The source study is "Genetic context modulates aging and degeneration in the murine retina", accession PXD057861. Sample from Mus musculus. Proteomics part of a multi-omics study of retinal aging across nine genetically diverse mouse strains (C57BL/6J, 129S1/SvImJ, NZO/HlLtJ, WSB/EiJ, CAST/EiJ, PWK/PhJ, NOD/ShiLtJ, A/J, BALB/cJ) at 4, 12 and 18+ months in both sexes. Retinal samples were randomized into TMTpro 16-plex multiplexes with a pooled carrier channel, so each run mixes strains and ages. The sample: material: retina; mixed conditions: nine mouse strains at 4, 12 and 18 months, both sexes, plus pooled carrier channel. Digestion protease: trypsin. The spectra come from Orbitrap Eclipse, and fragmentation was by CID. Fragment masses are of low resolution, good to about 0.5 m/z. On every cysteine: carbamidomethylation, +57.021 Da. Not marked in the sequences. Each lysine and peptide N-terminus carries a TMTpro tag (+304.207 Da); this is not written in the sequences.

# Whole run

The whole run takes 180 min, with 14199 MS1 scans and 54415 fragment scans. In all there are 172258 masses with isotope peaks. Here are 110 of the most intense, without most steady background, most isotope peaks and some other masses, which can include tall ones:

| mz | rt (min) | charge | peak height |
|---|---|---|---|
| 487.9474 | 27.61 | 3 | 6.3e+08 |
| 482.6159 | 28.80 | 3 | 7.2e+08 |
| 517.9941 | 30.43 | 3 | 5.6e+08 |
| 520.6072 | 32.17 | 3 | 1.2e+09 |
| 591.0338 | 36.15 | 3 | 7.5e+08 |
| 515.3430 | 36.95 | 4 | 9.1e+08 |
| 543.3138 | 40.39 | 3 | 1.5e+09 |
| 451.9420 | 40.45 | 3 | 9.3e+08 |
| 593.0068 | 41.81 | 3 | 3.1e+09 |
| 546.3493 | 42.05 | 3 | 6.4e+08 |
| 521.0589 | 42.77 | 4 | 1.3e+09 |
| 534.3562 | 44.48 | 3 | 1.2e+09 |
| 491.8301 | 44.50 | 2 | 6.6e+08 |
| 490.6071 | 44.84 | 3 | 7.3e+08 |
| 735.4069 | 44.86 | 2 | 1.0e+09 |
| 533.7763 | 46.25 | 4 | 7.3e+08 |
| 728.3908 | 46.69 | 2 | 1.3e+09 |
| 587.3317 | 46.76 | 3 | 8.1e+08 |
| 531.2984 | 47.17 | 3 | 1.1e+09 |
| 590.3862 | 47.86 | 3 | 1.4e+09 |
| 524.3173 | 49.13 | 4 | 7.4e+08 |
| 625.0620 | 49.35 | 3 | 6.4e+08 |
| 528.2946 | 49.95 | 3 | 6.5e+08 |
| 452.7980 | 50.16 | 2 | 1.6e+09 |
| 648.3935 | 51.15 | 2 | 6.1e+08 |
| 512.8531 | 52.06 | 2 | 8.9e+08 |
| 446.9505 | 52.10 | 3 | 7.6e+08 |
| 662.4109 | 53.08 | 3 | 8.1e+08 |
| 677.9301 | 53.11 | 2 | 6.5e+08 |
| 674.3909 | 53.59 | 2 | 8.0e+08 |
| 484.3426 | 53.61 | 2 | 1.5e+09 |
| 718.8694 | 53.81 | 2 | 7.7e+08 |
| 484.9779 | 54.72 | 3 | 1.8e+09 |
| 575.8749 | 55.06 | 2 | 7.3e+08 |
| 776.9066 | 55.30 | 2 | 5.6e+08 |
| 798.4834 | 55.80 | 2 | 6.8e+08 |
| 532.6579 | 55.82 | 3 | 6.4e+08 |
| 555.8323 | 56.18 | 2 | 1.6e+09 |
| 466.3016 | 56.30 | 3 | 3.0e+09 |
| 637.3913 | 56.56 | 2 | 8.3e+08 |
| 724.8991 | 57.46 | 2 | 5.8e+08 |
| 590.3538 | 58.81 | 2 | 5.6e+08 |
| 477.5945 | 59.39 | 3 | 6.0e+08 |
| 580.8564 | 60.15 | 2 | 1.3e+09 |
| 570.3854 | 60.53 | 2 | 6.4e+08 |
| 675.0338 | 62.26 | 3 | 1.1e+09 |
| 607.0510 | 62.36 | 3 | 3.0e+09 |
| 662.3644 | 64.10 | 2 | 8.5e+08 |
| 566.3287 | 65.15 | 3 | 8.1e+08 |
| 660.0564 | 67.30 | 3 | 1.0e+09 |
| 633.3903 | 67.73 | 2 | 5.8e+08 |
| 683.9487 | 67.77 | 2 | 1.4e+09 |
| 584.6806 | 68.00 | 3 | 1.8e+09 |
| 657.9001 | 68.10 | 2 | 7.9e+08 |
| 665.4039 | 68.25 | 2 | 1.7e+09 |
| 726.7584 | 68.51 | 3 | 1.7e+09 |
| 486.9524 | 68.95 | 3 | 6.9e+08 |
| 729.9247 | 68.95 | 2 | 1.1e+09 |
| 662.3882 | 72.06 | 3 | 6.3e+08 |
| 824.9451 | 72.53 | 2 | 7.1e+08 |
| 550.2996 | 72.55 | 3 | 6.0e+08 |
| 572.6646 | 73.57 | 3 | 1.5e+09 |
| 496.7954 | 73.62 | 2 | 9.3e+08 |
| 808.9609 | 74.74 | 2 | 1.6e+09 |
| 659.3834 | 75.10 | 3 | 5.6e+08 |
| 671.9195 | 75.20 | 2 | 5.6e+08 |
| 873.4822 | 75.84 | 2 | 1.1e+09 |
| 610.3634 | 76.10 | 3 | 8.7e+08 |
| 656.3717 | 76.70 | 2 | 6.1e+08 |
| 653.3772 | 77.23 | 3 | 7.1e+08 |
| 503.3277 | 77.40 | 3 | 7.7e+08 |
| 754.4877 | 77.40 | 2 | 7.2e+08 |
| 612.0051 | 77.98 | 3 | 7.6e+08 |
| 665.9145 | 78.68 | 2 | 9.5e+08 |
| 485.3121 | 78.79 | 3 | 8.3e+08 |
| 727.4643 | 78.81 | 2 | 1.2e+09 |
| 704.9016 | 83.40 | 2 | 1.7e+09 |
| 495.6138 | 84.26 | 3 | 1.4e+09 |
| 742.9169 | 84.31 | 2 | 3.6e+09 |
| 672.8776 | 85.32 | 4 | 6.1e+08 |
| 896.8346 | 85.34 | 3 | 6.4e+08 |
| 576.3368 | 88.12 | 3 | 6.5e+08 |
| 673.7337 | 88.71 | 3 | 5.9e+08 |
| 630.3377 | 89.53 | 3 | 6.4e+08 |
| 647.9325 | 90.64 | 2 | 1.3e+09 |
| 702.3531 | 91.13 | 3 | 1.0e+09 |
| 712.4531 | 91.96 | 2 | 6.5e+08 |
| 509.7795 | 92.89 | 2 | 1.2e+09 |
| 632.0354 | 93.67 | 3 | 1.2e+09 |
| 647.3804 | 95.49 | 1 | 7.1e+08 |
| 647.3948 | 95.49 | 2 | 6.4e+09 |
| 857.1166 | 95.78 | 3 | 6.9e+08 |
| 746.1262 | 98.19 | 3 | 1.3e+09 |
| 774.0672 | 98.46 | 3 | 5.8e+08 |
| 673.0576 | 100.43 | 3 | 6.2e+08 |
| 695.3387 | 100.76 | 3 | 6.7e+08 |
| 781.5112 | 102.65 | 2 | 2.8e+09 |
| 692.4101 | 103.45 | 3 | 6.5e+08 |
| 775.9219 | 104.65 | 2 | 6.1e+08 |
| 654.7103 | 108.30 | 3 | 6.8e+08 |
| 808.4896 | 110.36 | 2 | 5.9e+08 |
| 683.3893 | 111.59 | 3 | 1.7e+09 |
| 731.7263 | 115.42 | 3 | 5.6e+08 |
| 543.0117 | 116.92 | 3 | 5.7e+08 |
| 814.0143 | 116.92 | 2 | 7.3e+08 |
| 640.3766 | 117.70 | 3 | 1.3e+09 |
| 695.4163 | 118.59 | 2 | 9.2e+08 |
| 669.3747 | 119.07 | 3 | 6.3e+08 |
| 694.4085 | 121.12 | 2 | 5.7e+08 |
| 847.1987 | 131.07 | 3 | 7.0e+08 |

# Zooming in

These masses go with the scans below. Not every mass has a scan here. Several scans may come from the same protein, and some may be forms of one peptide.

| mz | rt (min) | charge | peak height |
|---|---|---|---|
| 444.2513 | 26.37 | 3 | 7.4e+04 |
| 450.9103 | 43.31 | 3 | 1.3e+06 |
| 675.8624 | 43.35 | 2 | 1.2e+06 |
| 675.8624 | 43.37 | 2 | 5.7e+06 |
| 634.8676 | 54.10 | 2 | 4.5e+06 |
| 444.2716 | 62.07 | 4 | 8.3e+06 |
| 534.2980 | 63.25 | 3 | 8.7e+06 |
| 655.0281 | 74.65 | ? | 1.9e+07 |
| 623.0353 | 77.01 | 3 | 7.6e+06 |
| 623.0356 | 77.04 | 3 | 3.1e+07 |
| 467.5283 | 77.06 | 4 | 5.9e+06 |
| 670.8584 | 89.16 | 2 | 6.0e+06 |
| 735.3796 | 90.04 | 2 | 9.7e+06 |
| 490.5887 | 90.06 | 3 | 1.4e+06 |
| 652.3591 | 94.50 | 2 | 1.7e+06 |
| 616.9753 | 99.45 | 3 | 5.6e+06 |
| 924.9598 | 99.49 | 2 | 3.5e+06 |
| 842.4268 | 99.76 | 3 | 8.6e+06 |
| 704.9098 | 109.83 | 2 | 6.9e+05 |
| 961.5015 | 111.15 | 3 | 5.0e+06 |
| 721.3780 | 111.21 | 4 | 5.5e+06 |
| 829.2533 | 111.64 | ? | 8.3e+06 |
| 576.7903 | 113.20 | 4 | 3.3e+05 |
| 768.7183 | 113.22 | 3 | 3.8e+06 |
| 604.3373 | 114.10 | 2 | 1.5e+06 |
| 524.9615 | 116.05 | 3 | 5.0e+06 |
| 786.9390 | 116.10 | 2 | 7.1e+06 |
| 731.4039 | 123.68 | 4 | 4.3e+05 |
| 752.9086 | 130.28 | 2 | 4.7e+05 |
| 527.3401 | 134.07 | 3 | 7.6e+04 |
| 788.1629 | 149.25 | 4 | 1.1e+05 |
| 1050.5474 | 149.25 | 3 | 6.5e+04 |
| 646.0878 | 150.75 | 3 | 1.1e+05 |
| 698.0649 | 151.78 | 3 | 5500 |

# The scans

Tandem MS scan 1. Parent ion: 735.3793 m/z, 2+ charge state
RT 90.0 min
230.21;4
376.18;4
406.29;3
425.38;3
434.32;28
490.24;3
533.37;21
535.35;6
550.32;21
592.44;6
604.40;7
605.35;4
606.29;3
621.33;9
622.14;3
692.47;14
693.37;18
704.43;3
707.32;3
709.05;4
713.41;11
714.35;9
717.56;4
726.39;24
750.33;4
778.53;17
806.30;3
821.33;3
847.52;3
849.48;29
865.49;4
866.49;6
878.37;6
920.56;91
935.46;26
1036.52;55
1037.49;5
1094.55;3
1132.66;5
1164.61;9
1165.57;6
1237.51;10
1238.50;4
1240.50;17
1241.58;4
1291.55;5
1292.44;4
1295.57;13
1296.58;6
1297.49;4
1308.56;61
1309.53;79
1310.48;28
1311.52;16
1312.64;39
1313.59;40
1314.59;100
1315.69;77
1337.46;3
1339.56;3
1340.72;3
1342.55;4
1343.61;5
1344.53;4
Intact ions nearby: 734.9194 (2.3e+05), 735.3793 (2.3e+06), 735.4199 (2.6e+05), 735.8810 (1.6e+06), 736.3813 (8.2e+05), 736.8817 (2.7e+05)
Peaks accounted for: y4 550.32, y5 +A 621.33, y6 +A 692.47, y7 +W 878.37, y8 +G 935.46, y9 +T 1036.52, b1 +E 434.32, b2 +T 535.35, b3 +G 592.44, b4 +W 778.53, b5 +A 849.48, b6 +A 920.56, b8 +PF 1164.61, b9 +M 1295.57, y4-NH3 533.37, y5-NH3 604.40, a1 406.29, precursor-H2O++ 726.39, y5-NH3 iso1 605.35, y5 iso1 622.14, y9 iso1 1037.49, b8 iso1 1165.57, b9 iso1 1296.58
ID: ETGWAAPFMR
Estimated confidence: firm

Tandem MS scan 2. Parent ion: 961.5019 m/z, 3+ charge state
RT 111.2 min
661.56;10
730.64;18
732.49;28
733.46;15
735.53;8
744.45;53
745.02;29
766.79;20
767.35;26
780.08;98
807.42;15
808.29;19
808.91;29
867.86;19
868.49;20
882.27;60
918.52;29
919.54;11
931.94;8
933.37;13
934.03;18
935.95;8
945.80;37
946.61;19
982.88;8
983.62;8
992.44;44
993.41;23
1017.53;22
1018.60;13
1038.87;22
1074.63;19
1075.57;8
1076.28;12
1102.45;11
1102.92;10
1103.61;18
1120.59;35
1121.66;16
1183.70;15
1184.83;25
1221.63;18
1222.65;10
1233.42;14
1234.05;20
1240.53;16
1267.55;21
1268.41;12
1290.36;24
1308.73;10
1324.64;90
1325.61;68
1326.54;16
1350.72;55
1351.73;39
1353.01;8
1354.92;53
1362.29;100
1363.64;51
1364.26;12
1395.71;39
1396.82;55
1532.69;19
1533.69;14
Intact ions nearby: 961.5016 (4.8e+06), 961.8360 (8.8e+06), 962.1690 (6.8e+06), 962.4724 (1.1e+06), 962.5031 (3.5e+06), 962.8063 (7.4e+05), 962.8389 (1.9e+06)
Peaks accounted for: y6 807.42, y8 +GQ 992.44, y9 +Q 1120.59, y10 +F 1267.55, y11 +G 1324.64, y12 +A 1395.71, y13 +H 1532.69, y13++ 767.35, y16++ +GFE 933.37, y17++ +V 982.88, y18++ +W 1076.28, y21++ +SGA 1183.70, b5 732.49, b6 +W 918.52, b7 +V 1017.53, b8 +G 1074.63, b9 +F 1221.63, b10 +E 1350.72, b11++ +H 744.45, b12++ +A 780.08, b13++ +G 808.91, b14++ +F 882.27, b15++ +Q 945.80, b21++ 1290.36, b22++ +E 1354.92, b5 iso1 733.46, b6 iso1 919.54, y8 iso1 993.41, b7 iso1 1018.60, b8 iso1 1075.57, y9 iso1 1121.66, b9 iso1 1222.65, y10 iso1 1268.41, y11 iso1 1325.61, b10 iso1 1351.73, y13 iso1 1533.69
ID: VLSGAWVGFEHAGFQGQQYVLER
Estimated confidence: firm

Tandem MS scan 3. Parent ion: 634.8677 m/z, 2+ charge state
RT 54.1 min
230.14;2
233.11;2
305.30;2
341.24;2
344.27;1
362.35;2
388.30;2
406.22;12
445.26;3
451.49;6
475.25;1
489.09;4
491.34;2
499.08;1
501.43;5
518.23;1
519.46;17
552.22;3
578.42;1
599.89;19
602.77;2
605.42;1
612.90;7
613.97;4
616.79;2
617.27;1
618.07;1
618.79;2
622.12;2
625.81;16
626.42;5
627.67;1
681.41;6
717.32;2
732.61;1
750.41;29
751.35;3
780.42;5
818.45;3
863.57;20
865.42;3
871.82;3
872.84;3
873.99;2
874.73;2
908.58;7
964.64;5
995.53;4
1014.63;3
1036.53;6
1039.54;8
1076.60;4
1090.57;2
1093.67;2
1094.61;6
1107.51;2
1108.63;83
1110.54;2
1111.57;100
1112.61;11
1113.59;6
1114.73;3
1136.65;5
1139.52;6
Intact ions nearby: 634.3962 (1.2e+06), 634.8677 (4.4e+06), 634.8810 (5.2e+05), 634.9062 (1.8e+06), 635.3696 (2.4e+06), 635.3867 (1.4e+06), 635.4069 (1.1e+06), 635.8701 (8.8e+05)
Peaks accounted for: y7 863.57, b1 +T 406.22, b3 +FQ 681.41, b4 +V 780.42, b5 +Q 908.58, b6 +S 995.53, b7 +V 1094.61, b7-H2O 1076.60, precursor-H2O++ 625.81
ID: TFQVQSVR
Estimated confidence: good

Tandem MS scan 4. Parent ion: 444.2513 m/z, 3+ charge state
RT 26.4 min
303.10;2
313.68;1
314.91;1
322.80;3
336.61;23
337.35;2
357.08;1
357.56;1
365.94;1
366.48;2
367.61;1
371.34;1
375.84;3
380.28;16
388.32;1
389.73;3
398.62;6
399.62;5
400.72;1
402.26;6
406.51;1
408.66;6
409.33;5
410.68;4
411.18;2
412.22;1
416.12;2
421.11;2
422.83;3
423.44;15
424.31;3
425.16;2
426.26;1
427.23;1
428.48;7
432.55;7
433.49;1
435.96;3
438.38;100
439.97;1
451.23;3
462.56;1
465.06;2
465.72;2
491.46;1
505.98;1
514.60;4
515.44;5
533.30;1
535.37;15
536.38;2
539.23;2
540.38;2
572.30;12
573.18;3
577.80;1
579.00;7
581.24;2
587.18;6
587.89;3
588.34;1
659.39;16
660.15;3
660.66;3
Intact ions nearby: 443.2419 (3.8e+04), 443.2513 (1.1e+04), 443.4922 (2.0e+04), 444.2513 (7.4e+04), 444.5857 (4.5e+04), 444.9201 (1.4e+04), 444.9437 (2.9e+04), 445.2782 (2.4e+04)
Peaks accounted for: y3 +VQR 402.26, y4 +L 515.44, y5 +G 572.30, y6 +S 659.39, b2 +TE 535.37, b3++ +H 336.61, b4++ +S 380.28, precursor-H2O+++ 438.38, b2 iso1 536.38, y5 iso1 573.18
ID: TEHSGLVQR
Estimated confidence: firm

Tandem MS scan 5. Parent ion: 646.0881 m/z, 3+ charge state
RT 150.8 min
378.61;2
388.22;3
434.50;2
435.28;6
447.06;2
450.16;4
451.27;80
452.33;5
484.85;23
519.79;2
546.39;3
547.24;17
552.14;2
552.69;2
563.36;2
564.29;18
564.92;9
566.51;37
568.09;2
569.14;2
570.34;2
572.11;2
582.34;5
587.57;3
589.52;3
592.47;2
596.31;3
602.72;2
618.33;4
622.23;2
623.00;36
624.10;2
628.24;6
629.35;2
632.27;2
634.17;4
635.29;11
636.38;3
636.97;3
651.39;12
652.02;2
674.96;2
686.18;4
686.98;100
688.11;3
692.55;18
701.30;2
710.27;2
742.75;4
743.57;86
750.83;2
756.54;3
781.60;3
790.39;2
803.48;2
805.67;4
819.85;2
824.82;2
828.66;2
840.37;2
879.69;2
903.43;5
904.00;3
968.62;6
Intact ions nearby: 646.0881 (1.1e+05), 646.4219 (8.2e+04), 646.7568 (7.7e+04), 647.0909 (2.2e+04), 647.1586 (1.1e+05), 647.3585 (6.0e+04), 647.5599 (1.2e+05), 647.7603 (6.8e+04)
Peaks accounted for: y1 +K 451.27, y2 +L 564.29, y3 +A 635.29, y4 +G 692.55, y5 +L 805.67, b4 756.54, b7++ +LVY 566.51, b8++ +L 623.00, b9++ +G 651.39, b10++ +A 686.98, b11++ +L 743.57, y2-H2O 546.39, y2-NH3 547.24, y6++ or b6++ 484.85, y1 iso1 452.33, y3 iso1 636.38
ID: LPQILVYLGALK
Estimated confidence: firm

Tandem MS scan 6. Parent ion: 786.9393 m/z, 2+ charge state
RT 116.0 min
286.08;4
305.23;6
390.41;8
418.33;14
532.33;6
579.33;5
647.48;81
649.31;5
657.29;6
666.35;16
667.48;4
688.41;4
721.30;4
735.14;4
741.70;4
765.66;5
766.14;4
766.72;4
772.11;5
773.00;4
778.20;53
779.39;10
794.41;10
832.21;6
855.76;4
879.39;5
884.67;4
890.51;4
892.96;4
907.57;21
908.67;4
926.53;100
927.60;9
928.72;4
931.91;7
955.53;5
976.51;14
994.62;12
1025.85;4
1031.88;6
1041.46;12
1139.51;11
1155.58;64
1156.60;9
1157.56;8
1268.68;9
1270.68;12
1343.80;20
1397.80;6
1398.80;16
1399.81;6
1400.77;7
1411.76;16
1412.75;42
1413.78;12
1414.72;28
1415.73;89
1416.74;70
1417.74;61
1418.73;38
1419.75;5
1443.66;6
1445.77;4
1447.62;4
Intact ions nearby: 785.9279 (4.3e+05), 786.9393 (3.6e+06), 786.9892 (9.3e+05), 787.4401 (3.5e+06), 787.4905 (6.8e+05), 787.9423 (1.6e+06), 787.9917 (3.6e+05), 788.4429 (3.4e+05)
Peaks accounted for: y4 579.33, y5 +S 666.35, y7 +FI 926.53, y8 +D 1041.46, y9 +N 1155.58, b1 +L 418.33, b2 +N 532.33, b3 +D 647.48, b4 +F 794.41, b5 +I 907.57, b6 +S 994.62, b8 +YL 1270.68, b9 +Q 1398.80, y2-NH3 286.08, y5-NH3 649.31, b5-NH3 890.51, b6-H2O 976.51, b7-H2O 1139.51, precursor-H2O++ 778.20, y5 iso1 667.48, b5 iso1 908.67, y7 iso1 927.60, y9 iso1 1156.60, b9 iso1 1399.81
ID: LNDFISYLQR
Estimated confidence: firm

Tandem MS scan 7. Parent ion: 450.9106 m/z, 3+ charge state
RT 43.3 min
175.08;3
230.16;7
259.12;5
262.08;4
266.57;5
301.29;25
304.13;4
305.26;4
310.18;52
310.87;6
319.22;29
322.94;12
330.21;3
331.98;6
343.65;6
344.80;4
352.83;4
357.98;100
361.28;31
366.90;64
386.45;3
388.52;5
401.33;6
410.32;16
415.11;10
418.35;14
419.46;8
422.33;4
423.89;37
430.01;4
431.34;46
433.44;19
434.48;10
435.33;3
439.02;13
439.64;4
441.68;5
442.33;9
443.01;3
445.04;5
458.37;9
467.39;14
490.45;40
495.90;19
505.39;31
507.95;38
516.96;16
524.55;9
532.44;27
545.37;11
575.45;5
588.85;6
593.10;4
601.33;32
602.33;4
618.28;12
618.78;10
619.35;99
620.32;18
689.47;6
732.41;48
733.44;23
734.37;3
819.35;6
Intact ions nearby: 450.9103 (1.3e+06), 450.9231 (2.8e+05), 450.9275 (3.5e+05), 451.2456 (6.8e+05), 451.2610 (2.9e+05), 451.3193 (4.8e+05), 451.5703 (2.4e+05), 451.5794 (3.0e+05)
Peaks accounted for: y1 +R 175.08, y2 +E 304.13, y3 +G 361.28, y4 +E 490.45, y5++ +E 310.18, y6 +I 732.41, y7 +S 819.35, y7++ 410.32, b1 +Q 433.44, b2 +V 532.44, b5++ +SIE 431.34, b6++ +E 495.90, b7++ +G 524.55, b8++ +E 588.85, b4-H2O++ or y6-H2O++ 357.98, y6++ or b4++ 366.90, y5 or b3 619.35, y6 iso1 733.44
ID: QVSIEEGER
Estimated confidence: firm

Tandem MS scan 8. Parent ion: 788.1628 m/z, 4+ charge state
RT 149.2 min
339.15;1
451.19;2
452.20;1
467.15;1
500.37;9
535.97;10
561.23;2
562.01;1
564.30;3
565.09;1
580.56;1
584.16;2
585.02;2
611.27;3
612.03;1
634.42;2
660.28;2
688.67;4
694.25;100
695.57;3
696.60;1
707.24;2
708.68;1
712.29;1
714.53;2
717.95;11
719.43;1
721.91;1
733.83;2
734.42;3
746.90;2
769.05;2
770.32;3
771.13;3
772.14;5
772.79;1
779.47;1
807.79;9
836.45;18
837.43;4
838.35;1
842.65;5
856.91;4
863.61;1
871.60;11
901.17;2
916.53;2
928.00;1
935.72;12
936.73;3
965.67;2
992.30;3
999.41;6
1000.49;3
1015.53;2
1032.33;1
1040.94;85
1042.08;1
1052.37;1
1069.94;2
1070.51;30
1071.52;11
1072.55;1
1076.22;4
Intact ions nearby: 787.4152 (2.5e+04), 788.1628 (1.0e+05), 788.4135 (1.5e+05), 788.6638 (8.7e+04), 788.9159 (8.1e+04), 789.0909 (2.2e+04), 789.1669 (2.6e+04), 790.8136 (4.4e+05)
Peaks accounted for: y1 +K 451.19, y2 +L 564.30, y9++ 733.83, y10++ +F 807.79, y11++ +Q 871.60, y12++ +Q 935.72, y13++ +L 992.30, y14++ +P 1040.94, y14+++ 694.25, y15++ +A 1076.22, y15+++ 717.95, b5 836.45, b6 +Y 999.41, b6++ 500.37, b7 +A 1070.51, b7++ 535.97, b11++ 769.05, b12++ +F 842.65, b14++ +FV 965.67, b5 iso1 837.43, b6 iso1 1000.49, b7 iso1 1071.52
ID: TLDSDYAPLQQFFVVMEHCLK
Estimated confidence: firm

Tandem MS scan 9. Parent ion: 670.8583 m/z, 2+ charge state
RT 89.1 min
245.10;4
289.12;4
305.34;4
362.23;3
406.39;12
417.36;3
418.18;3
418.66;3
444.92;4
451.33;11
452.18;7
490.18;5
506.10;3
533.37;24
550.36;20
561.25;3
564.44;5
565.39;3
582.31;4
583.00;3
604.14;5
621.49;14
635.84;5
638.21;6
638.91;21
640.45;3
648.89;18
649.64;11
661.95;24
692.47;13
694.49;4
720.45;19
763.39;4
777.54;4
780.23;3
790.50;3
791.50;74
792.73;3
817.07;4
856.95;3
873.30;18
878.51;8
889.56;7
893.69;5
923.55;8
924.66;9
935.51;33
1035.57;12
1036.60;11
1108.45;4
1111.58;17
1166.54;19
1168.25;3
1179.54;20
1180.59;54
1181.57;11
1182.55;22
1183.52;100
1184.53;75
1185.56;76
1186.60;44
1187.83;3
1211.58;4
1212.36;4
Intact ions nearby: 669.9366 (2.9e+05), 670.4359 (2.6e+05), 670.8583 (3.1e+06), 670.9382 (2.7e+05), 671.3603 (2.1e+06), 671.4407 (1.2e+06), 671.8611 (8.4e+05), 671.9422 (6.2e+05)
Compared with scan 1, this peptide measures about 129.04 Da lighter. The peaks in common include that scan's y4, y6, y7 and y8. Shifted by that mass: scan 1's b2 to 406.39 (b1 here), b4 to 649.64 (b3 here), b5 to 720.45 (b4 here), b6 to 791.50 (b5 here), b8 to 1035.57 (b7 here).
Peaks accounted for: y4 550.36, y6 +AA 692.47, y7 +W 878.51, y8 +G 935.51, b1 +T 406.39, b3 +GW 649.64, b4 +A 720.45, b5 +A 791.50, b7 +PF 1035.57, b8 +M 1166.54, y2-NH3 289.12, y4-NH3 533.37, y5 or a3 621.49, precursor-H2O++ 661.95
ID: TGWAAPFMR
Estimated confidence: firm

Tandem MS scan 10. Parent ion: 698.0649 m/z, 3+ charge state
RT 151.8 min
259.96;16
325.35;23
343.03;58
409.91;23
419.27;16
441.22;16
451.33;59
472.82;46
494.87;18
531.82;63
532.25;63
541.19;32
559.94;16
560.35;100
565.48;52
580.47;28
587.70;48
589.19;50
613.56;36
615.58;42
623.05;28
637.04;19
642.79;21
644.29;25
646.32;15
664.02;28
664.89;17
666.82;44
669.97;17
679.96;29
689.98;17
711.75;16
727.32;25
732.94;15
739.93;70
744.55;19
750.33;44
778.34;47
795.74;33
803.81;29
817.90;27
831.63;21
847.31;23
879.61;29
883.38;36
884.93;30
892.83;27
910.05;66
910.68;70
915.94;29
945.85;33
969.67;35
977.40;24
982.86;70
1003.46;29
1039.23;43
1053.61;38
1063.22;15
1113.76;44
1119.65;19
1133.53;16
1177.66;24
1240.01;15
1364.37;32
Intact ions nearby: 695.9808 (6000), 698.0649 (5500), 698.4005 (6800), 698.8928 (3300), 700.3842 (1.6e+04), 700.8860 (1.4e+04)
Peaks accounted for: none
ID: no confident match

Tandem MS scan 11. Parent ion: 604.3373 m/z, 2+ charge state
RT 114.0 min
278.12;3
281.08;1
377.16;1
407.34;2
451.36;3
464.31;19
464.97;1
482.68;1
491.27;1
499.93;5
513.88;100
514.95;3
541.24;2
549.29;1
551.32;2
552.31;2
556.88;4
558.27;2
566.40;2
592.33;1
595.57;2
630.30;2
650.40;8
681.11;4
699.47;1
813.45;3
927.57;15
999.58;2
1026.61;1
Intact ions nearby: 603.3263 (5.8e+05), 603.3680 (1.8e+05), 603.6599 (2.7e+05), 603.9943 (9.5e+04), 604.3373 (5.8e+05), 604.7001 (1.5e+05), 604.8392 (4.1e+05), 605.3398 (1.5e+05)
Peaks accounted for: b3 +FVV 650.40, b4 +Y 813.45, b5 +N 927.57, b6 +V 1026.61, y4-NH3 541.24
ID: FVVYNVY
Estimated confidence: good

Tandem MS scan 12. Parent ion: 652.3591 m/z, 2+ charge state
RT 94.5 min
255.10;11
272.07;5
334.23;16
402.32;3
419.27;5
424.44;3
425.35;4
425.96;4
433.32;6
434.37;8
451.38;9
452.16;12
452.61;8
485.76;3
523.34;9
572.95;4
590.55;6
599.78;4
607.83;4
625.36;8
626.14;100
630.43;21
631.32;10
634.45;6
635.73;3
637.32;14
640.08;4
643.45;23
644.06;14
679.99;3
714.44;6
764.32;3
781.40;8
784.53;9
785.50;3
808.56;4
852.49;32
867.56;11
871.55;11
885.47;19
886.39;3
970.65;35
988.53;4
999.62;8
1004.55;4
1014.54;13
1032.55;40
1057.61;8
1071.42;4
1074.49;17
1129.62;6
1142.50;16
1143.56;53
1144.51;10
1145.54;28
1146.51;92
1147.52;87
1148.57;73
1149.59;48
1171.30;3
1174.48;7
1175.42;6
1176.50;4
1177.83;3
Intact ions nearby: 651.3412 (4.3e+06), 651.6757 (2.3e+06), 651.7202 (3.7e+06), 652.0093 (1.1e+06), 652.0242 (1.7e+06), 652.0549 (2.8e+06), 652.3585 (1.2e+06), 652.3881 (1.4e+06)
Peaks accounted for: y2 +PR 272.07, y3 +F 419.27, y5++ +FT 334.23, y6 +N 781.40, y7 +A 852.49, b1 +F 452.16, b2 +A 523.34, b3 +N 637.32, b4 +F 784.53, b5 +T 885.47, b6 +F 1032.55, b7 +P 1129.62, y2-NH3 255.10, y6-NH3 764.32, b6-H2O 1014.54, a6 1004.55, precursor-H2O++ 643.45, b4 iso1 785.50, b5 iso1 886.39
ID: FANFTFPR
Estimated confidence: firm

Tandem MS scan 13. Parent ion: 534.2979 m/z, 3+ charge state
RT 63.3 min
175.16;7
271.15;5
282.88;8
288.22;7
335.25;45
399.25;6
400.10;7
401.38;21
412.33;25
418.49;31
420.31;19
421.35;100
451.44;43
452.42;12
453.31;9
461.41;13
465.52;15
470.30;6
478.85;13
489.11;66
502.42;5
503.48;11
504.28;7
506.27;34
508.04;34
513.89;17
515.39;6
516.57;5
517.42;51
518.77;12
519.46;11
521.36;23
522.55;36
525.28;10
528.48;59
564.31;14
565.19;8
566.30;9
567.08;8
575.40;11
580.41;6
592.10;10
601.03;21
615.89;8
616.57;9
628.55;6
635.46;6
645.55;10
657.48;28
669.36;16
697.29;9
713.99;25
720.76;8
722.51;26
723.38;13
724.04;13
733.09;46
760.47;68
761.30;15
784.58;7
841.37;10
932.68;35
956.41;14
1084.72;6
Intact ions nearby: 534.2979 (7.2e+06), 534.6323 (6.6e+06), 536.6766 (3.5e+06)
Peaks accounted for: y1 +R 175.16, y2 +I 288.22, y3 +I 401.38, y5 +HM 669.36, y5++ 335.25, y6 +D 784.58, y7 +G 841.37, y7++ 421.35, y8 +D 956.41, y8++ 478.85, y9 +Q 1084.72, b1 +I 418.49, b2 +V 517.42, b3 +Q 645.55, b4 +D 760.47, b6 +GD 932.68, b8++ +HM 601.03, b9++ +I 657.48, b10++ +I 713.99, y2-NH3 271.15, y4-NH3 515.39, y7-H2O++ 412.33, b3-NH3 628.55, b8-H2O++ or y10++ 592.10, precursor-H2O+++ 528.48, b4 iso1 761.30
ID: IVQDGDHMIIR
Estimated confidence: firm

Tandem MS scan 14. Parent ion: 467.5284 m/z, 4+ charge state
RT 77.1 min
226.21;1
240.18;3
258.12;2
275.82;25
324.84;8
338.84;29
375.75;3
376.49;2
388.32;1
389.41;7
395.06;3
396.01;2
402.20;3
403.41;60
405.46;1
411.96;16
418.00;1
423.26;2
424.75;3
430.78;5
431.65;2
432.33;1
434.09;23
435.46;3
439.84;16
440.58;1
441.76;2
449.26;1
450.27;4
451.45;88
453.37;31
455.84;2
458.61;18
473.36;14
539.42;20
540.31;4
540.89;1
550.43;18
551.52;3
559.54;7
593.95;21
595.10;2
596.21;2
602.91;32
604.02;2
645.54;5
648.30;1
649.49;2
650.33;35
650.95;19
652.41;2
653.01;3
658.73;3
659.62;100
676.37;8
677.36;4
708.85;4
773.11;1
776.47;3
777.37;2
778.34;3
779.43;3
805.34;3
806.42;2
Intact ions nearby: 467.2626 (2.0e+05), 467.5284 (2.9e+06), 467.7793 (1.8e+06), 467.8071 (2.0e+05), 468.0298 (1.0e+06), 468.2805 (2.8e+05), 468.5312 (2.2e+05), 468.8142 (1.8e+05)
Peaks accounted for: y1 +K 451.45, y2 +V 550.43, y2++ 275.82, b7++ 559.54, b8++ +S 602.91, b9++ +L 659.62, b8-H2O++ 593.95, b9-H2O++ 650.33, y2 iso1 551.52
ID: FAHTNIESLVK
Estimated confidence: good

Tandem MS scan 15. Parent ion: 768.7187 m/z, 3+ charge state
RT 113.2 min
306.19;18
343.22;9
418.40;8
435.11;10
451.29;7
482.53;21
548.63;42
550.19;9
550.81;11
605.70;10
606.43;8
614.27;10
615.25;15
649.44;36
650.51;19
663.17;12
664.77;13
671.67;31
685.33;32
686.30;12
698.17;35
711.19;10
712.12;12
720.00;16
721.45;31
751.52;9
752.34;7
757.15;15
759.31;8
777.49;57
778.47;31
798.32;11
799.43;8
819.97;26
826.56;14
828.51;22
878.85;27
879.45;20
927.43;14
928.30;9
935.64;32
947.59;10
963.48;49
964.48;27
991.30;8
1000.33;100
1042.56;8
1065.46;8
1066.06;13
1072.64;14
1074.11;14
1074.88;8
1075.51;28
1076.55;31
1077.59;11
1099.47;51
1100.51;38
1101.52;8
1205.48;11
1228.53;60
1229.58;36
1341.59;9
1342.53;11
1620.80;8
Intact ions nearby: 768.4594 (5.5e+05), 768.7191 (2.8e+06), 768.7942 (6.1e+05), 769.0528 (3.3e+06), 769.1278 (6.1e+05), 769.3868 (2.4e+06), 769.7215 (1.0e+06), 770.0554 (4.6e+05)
Peaks accounted for: y2 +MR 306.19, y3 +E 435.11, y5 +HL 685.33, y5++ 343.22, y6 +L 798.32, y7 +E 927.43, y8 +D 1042.56, y9 +G 1099.47, y9++ 550.19, y10 +E 1228.53, y10++ 615.25, y11 +I 1341.59, y11++ 671.67, y13++ +QW 828.51, b3 +GWT 649.44, b4 +Q 777.49, b5 +W 963.48, b6 +I 1076.55, b7 +E 1205.48, b13++ 935.64, b14++ +E 1000.33, b15++ +M 1065.46, y14++ or b12++ 878.85, b3 iso1 650.51, y5 iso1 686.30, b4 iso1 778.47, y7 iso1 928.30, b5 iso1 964.48, b6 iso1 1077.59, y9 iso1 1100.51, y10 iso1 1229.58
ID: GWTQWIEGDELHLEMR
Estimated confidence: firm

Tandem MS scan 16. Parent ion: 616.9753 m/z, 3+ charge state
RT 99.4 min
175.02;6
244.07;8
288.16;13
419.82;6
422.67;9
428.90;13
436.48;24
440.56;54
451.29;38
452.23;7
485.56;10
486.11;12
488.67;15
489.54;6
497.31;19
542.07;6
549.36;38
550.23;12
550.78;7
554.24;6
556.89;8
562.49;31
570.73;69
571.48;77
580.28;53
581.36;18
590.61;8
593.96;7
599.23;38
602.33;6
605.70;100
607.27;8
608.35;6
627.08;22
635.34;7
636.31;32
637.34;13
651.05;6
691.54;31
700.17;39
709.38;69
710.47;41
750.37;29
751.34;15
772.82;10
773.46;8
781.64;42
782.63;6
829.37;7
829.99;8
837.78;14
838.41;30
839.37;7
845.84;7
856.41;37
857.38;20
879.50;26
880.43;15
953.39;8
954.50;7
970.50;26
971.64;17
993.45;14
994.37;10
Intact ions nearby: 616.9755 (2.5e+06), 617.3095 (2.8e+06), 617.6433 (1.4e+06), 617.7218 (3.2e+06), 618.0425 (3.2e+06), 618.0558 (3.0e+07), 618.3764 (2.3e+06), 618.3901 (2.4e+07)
Peaks accounted for: y1 +R 175.02, y2 +L 288.16, y3 +Y 451.29, y4 +E 580.28, y5 +E 709.38, y6 +F 856.41, y6++ 428.90, y7 +N 970.50, y7++ 486.11, y9++ +NE 607.27, y10++ +S 651.05, b2 +ML 549.36, b3 +S 636.31, b4 +N 750.37, b5 +E 879.50, b6 +N 993.45, b6++ 497.31, b7++ +F 570.73, b8++ +E 635.34, b9++ +E 700.17, b10++ +Y 781.64, b11++ +L 837.78, y6-H2O++ 419.82, y3 iso1 452.23, y4 iso1 581.36, b3 iso1 637.34, y5 iso1 710.47, b4 iso1 751.34, y6 iso1 857.38, b5 iso1 880.43, y7 iso1 971.64, b6 iso1 994.37
ID: MLSNENFEEYLR
Estimated confidence: firm

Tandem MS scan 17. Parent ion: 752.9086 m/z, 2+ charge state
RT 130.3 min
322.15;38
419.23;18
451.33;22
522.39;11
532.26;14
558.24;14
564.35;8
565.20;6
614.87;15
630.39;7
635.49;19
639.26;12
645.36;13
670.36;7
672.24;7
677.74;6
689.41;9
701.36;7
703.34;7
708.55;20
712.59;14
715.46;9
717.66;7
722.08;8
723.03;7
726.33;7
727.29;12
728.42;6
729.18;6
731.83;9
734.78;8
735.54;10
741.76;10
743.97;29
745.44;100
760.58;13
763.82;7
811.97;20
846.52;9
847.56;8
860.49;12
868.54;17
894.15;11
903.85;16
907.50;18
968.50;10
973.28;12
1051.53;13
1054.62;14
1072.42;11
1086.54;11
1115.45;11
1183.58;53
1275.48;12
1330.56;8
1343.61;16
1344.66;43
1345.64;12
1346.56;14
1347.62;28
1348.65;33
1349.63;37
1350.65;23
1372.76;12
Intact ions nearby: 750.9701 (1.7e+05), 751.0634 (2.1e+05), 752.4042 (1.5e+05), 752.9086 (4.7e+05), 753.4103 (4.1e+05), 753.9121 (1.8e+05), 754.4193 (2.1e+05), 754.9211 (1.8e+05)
Peaks accounted for: y2 +FR 322.15, y3 +E 451.33, y5 +FF 745.44, y6 +D 860.49, y8 +II 1086.54, b1 +N 419.23, b2 +I 532.26, b3 +I 645.36, b5 +DF 907.50, b6 +F 1054.62, b7 +E 1183.58, b8 +F 1330.56, y5-H2O 727.29, precursor-H2O++ 743.97, y5-H2O iso1 728.42
ID: NIIDFFEFR
Estimated confidence: firm

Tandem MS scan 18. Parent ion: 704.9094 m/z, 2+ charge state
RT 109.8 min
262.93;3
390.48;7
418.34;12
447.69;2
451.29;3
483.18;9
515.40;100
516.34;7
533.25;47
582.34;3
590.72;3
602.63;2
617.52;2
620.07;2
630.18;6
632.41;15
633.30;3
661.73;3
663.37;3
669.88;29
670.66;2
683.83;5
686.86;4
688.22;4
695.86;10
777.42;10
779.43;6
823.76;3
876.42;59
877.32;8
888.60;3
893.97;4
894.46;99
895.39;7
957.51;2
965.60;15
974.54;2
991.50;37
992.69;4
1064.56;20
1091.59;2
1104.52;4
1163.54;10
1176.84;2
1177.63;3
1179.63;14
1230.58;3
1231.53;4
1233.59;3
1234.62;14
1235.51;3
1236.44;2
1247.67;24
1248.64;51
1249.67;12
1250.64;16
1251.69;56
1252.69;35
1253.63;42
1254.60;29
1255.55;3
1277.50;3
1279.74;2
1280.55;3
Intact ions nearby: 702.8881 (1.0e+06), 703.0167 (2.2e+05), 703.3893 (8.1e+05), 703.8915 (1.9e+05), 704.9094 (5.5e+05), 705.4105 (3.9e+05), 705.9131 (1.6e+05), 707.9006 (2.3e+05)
Peaks accounted for: y5 515.40, y7 +FD 777.42, y8 +V 876.42, y9 +D 991.50, b1 +L 418.34, b2 +D 533.25, b3 +V 632.41, b4 +F 779.43, b5 +D 894.46, b6 +A 965.60, b7 +V 1064.56, b8 +V 1163.54, b9 +A 1234.62, y9-NH3 974.54, precursor-H2O++ 695.86, y5 iso1 516.34, b3 iso1 633.30, y8 iso1 877.32, b5 iso1 895.39, y9 iso1 992.69, b9 iso1 1235.51
ID: LDVFDAVVAR
Estimated confidence: firm

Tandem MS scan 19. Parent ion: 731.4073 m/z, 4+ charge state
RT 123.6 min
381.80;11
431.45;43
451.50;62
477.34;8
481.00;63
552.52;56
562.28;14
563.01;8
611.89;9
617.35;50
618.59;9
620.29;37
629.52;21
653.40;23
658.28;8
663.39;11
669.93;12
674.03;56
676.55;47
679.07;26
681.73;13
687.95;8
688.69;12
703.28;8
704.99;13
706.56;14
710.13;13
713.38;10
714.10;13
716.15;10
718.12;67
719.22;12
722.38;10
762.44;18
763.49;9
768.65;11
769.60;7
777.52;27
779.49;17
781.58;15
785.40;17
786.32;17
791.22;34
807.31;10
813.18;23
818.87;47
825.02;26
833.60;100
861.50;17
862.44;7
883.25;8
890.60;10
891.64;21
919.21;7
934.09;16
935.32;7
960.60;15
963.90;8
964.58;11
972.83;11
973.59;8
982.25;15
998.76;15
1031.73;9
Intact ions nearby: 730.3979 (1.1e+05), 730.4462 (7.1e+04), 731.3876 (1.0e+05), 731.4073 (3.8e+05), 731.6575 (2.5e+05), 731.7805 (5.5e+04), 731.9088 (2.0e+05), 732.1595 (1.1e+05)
Peaks accounted for: y1 +K 451.50, y2 +T 552.52, y3 +T 653.40, y4 +Q 781.58, y8++ 629.52, y11++ +TNV 786.32, y14++ +YDI 982.25, y15++ +V 1031.73, b4 663.39, b5 +V 762.44, b6 +V 861.50, b6++ 431.45, b7 +V 960.60, b10++ +YDI 676.55, b13++ +TNV 833.60, b14++ +N 890.60, b15++ +S 934.09, b11-H2O++ 718.12, b6 iso1 862.44
ID: STVAVVVYDITNVNSFQQTTK
Estimated confidence: firm

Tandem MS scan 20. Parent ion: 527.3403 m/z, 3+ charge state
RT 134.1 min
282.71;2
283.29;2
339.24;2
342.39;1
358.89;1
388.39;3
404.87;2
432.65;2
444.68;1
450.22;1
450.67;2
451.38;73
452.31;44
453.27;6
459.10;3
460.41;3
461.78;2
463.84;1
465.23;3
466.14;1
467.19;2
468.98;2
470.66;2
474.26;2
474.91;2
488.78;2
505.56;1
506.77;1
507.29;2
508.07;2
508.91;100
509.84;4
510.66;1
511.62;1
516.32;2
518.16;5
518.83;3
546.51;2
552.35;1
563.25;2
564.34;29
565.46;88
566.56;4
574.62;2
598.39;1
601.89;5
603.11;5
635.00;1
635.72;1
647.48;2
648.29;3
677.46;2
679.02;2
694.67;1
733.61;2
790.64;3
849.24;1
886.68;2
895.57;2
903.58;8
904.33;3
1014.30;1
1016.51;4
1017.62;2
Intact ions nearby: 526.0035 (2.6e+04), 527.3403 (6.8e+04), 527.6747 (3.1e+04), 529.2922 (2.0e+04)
Peaks accounted for: y1 +K 451.38, y2 +L 564.34, y5++ +ELL 460.41, b5 903.58, b6 +L 1016.51, b6++ 508.91, b7++ +L 565.46, b6 iso1 1017.62
ID: GIWELLLK
Estimated confidence: fair
Alternative assignments: AIWDLILK (speculative)

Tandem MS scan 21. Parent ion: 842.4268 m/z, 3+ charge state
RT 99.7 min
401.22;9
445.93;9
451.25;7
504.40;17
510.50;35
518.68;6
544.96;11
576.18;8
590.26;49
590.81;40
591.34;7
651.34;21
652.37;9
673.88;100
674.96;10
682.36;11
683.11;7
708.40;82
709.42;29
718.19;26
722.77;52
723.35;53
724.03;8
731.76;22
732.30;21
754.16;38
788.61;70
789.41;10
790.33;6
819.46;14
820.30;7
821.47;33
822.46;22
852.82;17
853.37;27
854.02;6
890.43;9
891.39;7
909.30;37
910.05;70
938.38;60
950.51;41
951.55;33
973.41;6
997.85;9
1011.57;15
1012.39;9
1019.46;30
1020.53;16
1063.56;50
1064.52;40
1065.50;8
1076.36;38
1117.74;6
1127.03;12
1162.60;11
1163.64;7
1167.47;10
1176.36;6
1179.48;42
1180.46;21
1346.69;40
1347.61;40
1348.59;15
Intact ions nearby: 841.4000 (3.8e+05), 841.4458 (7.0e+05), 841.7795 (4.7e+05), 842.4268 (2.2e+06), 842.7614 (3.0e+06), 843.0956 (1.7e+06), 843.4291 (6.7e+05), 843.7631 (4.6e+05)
Peaks accounted for: y5 651.34, y6 +G 708.40, y7 +L 821.47, y8 +E 950.51, y9 +L 1063.56, y10 +V 1162.60, y12 +PS 1346.69, y12++ 673.88, y13++ +C 754.16, b4 819.46, b5 +A 890.43, b5++ 445.93, b6 +E 1019.46, b6++ 510.50, b7 +C 1179.48, b7++ 590.26, b9++ +PS 682.36, b10++ +V 731.76, b11++ +L 788.61, b12++ +E 853.37, b13++ +L 909.30, b14++ +G 938.38, b15++ +F 1011.57, b16++ +E 1076.36, b17++ +T 1127.03, b18++ +V 1176.36, b10-H2O++ 722.77, b17-H2O++ 1117.74, y5 iso1 652.37, y6 iso1 709.42, b4 iso1 820.30, y7 iso1 822.46, b6 iso1 1020.53, y9 iso1 1064.52, y10 iso1 1163.64, b7 iso1 1180.46, y12 iso1 1347.61
ID: HEFTAECPSVLELGFETVR
Estimated confidence: firm

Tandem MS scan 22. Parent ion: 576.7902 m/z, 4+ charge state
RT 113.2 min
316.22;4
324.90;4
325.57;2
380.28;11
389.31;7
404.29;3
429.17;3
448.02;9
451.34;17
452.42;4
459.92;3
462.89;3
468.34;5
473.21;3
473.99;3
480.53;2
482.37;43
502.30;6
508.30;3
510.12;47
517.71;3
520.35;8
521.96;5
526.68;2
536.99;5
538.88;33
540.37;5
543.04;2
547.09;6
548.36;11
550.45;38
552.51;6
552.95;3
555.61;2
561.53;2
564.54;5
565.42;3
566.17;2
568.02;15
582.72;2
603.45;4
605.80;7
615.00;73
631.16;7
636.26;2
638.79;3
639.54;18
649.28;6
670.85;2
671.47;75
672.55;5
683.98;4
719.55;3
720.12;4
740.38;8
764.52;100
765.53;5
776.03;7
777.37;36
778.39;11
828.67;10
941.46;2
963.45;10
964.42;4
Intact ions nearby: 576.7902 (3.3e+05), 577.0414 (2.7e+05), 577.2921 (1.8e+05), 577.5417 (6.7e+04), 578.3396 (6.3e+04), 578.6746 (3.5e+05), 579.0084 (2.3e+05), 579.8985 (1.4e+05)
Same neutral mass as scan 15, at another charge and at about the same time. Recurring here: that scan's b3, b4, b5, y9++, y10++, y11++ and y13++.
Peaks accounted for: y9++ 550.45, y10++ +E 615.00, y11++ +I 671.47, y11+++ 448.02, y12++ +W 764.52, y12+++ 510.12, y13++ +Q 828.67, b3 +GWT 649.28, b4 +Q 777.37, b5 +W 963.45, b5++ 482.37, b6++ +I 538.88, a2 520.35, y4 or b2 548.36, b4 iso1 778.39, b5 iso1 964.42
ID: GWTQWIEGDELHLEMR
Estimated confidence: good

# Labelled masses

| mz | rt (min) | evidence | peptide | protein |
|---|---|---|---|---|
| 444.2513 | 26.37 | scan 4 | TEHSGLVQR | Golga4 |
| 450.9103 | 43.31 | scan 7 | QVSIEEGER | Rab6a |
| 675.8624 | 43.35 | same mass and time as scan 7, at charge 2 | QVSIEEGER | Rab6a |
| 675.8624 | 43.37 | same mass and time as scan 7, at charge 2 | QVSIEEGER | Rab6a |
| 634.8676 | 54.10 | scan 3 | TFQVQSVR | Cryba4 |
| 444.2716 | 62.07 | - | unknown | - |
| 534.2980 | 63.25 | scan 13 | IVQDGDHMIIR | Rbp1 |
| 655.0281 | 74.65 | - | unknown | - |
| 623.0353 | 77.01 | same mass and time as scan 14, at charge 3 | FAHTNIESLVK | Pdia3 |
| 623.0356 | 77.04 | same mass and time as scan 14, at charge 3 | FAHTNIESLVK | Pdia3 |
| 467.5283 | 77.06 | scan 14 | FAHTNIESLVK | Pdia3 |
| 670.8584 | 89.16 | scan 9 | TGWAAPFMR | Syp |
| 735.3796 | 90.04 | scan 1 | ETGWAAPFMR | Syp |
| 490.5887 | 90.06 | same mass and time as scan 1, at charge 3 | ETGWAAPFMR | Syp |
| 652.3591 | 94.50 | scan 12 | FANFTFPR | Snx27 |
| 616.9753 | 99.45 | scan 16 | MLSNENFEEYLR | Rbp1 |
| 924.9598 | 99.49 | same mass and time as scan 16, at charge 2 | MLSNENFEEYLR | Rbp1 |
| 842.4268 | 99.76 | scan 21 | HEFTAECPSVLELGFETVR | Cryba4 |
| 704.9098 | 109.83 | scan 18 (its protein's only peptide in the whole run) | LDVFDAVVAR | Slc5a7 (rests on one peptide) |
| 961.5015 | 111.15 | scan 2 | VLSGAWVGFEHAGFQGQQYVLER | Cryba4 |
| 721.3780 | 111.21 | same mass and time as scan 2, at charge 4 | VLSGAWVGFEHAGFQGQQYVLER | Cryba4 |
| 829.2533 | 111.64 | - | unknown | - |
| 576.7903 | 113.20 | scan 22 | GWTQWIEGDELHLEMR | Rbp1 |
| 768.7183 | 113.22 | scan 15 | GWTQWIEGDELHLEMR | Rbp1 |
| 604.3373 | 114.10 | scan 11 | FVVYNVY | Snx27 |
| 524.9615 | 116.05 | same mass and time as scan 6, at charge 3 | LNDFISYLQR | Pdia3 |
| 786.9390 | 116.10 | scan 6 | LNDFISYLQR | Pdia3 |
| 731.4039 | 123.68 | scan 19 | STVAVVVYDITNVNSFQQTTK | Rab6a |
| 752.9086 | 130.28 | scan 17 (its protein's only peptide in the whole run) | NIIDFFEFR | Zdhhc17 (rests on one peptide) |
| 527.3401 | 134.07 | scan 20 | GIWELLLK (uncertain) | - |
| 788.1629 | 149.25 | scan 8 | TLDSDYAPLQQFFVVMEHCLK | Rufy3 |
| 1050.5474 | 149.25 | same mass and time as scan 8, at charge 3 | TLDSDYAPLQQFFVVMEHCLK | Rufy3 |
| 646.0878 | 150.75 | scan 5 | LPQILVYLGALK | QNG1 |
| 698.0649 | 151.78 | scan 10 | unknown | - |

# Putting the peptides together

- Scans 1 and 9: 2 peptides of Synaptophysin (Syp, Q62277). These scans cover residues 226-235 of its 314 residues.
- Scans 2, 3 and 21: 3 peptides of Beta-crystallin A4 (Cryba4, Q9JJV0). These scans cover residues 27-45, 49-71 and 185-192 of its 196 residues.
- Scans 6 and 14: 2 peptides of Protein disulfide-isomerase A3 (Pdia3, P27773). These scans cover residues 184-194 and 473-482 of its 505 residues.
- Scans 7 and 19: 2 peptides of Ras-related protein Rab-6A (Rab6a, P35279). These scans cover residues 86-106 and 135-143 of its 208 residues.
- Scans 11 and 12: 2 peptides of Sorting nexin-27 (Snx27, Q3UHD6). These scans cover residues 178-184 and 209-216 of its 539 residues.
- Scans 13, 15, 16 and 22: 3 peptides of Retinol-binding protein 1 (Rbp1, Q00915). These scans cover residues 11-22, 43-53 and 106-121 of its 135 residues.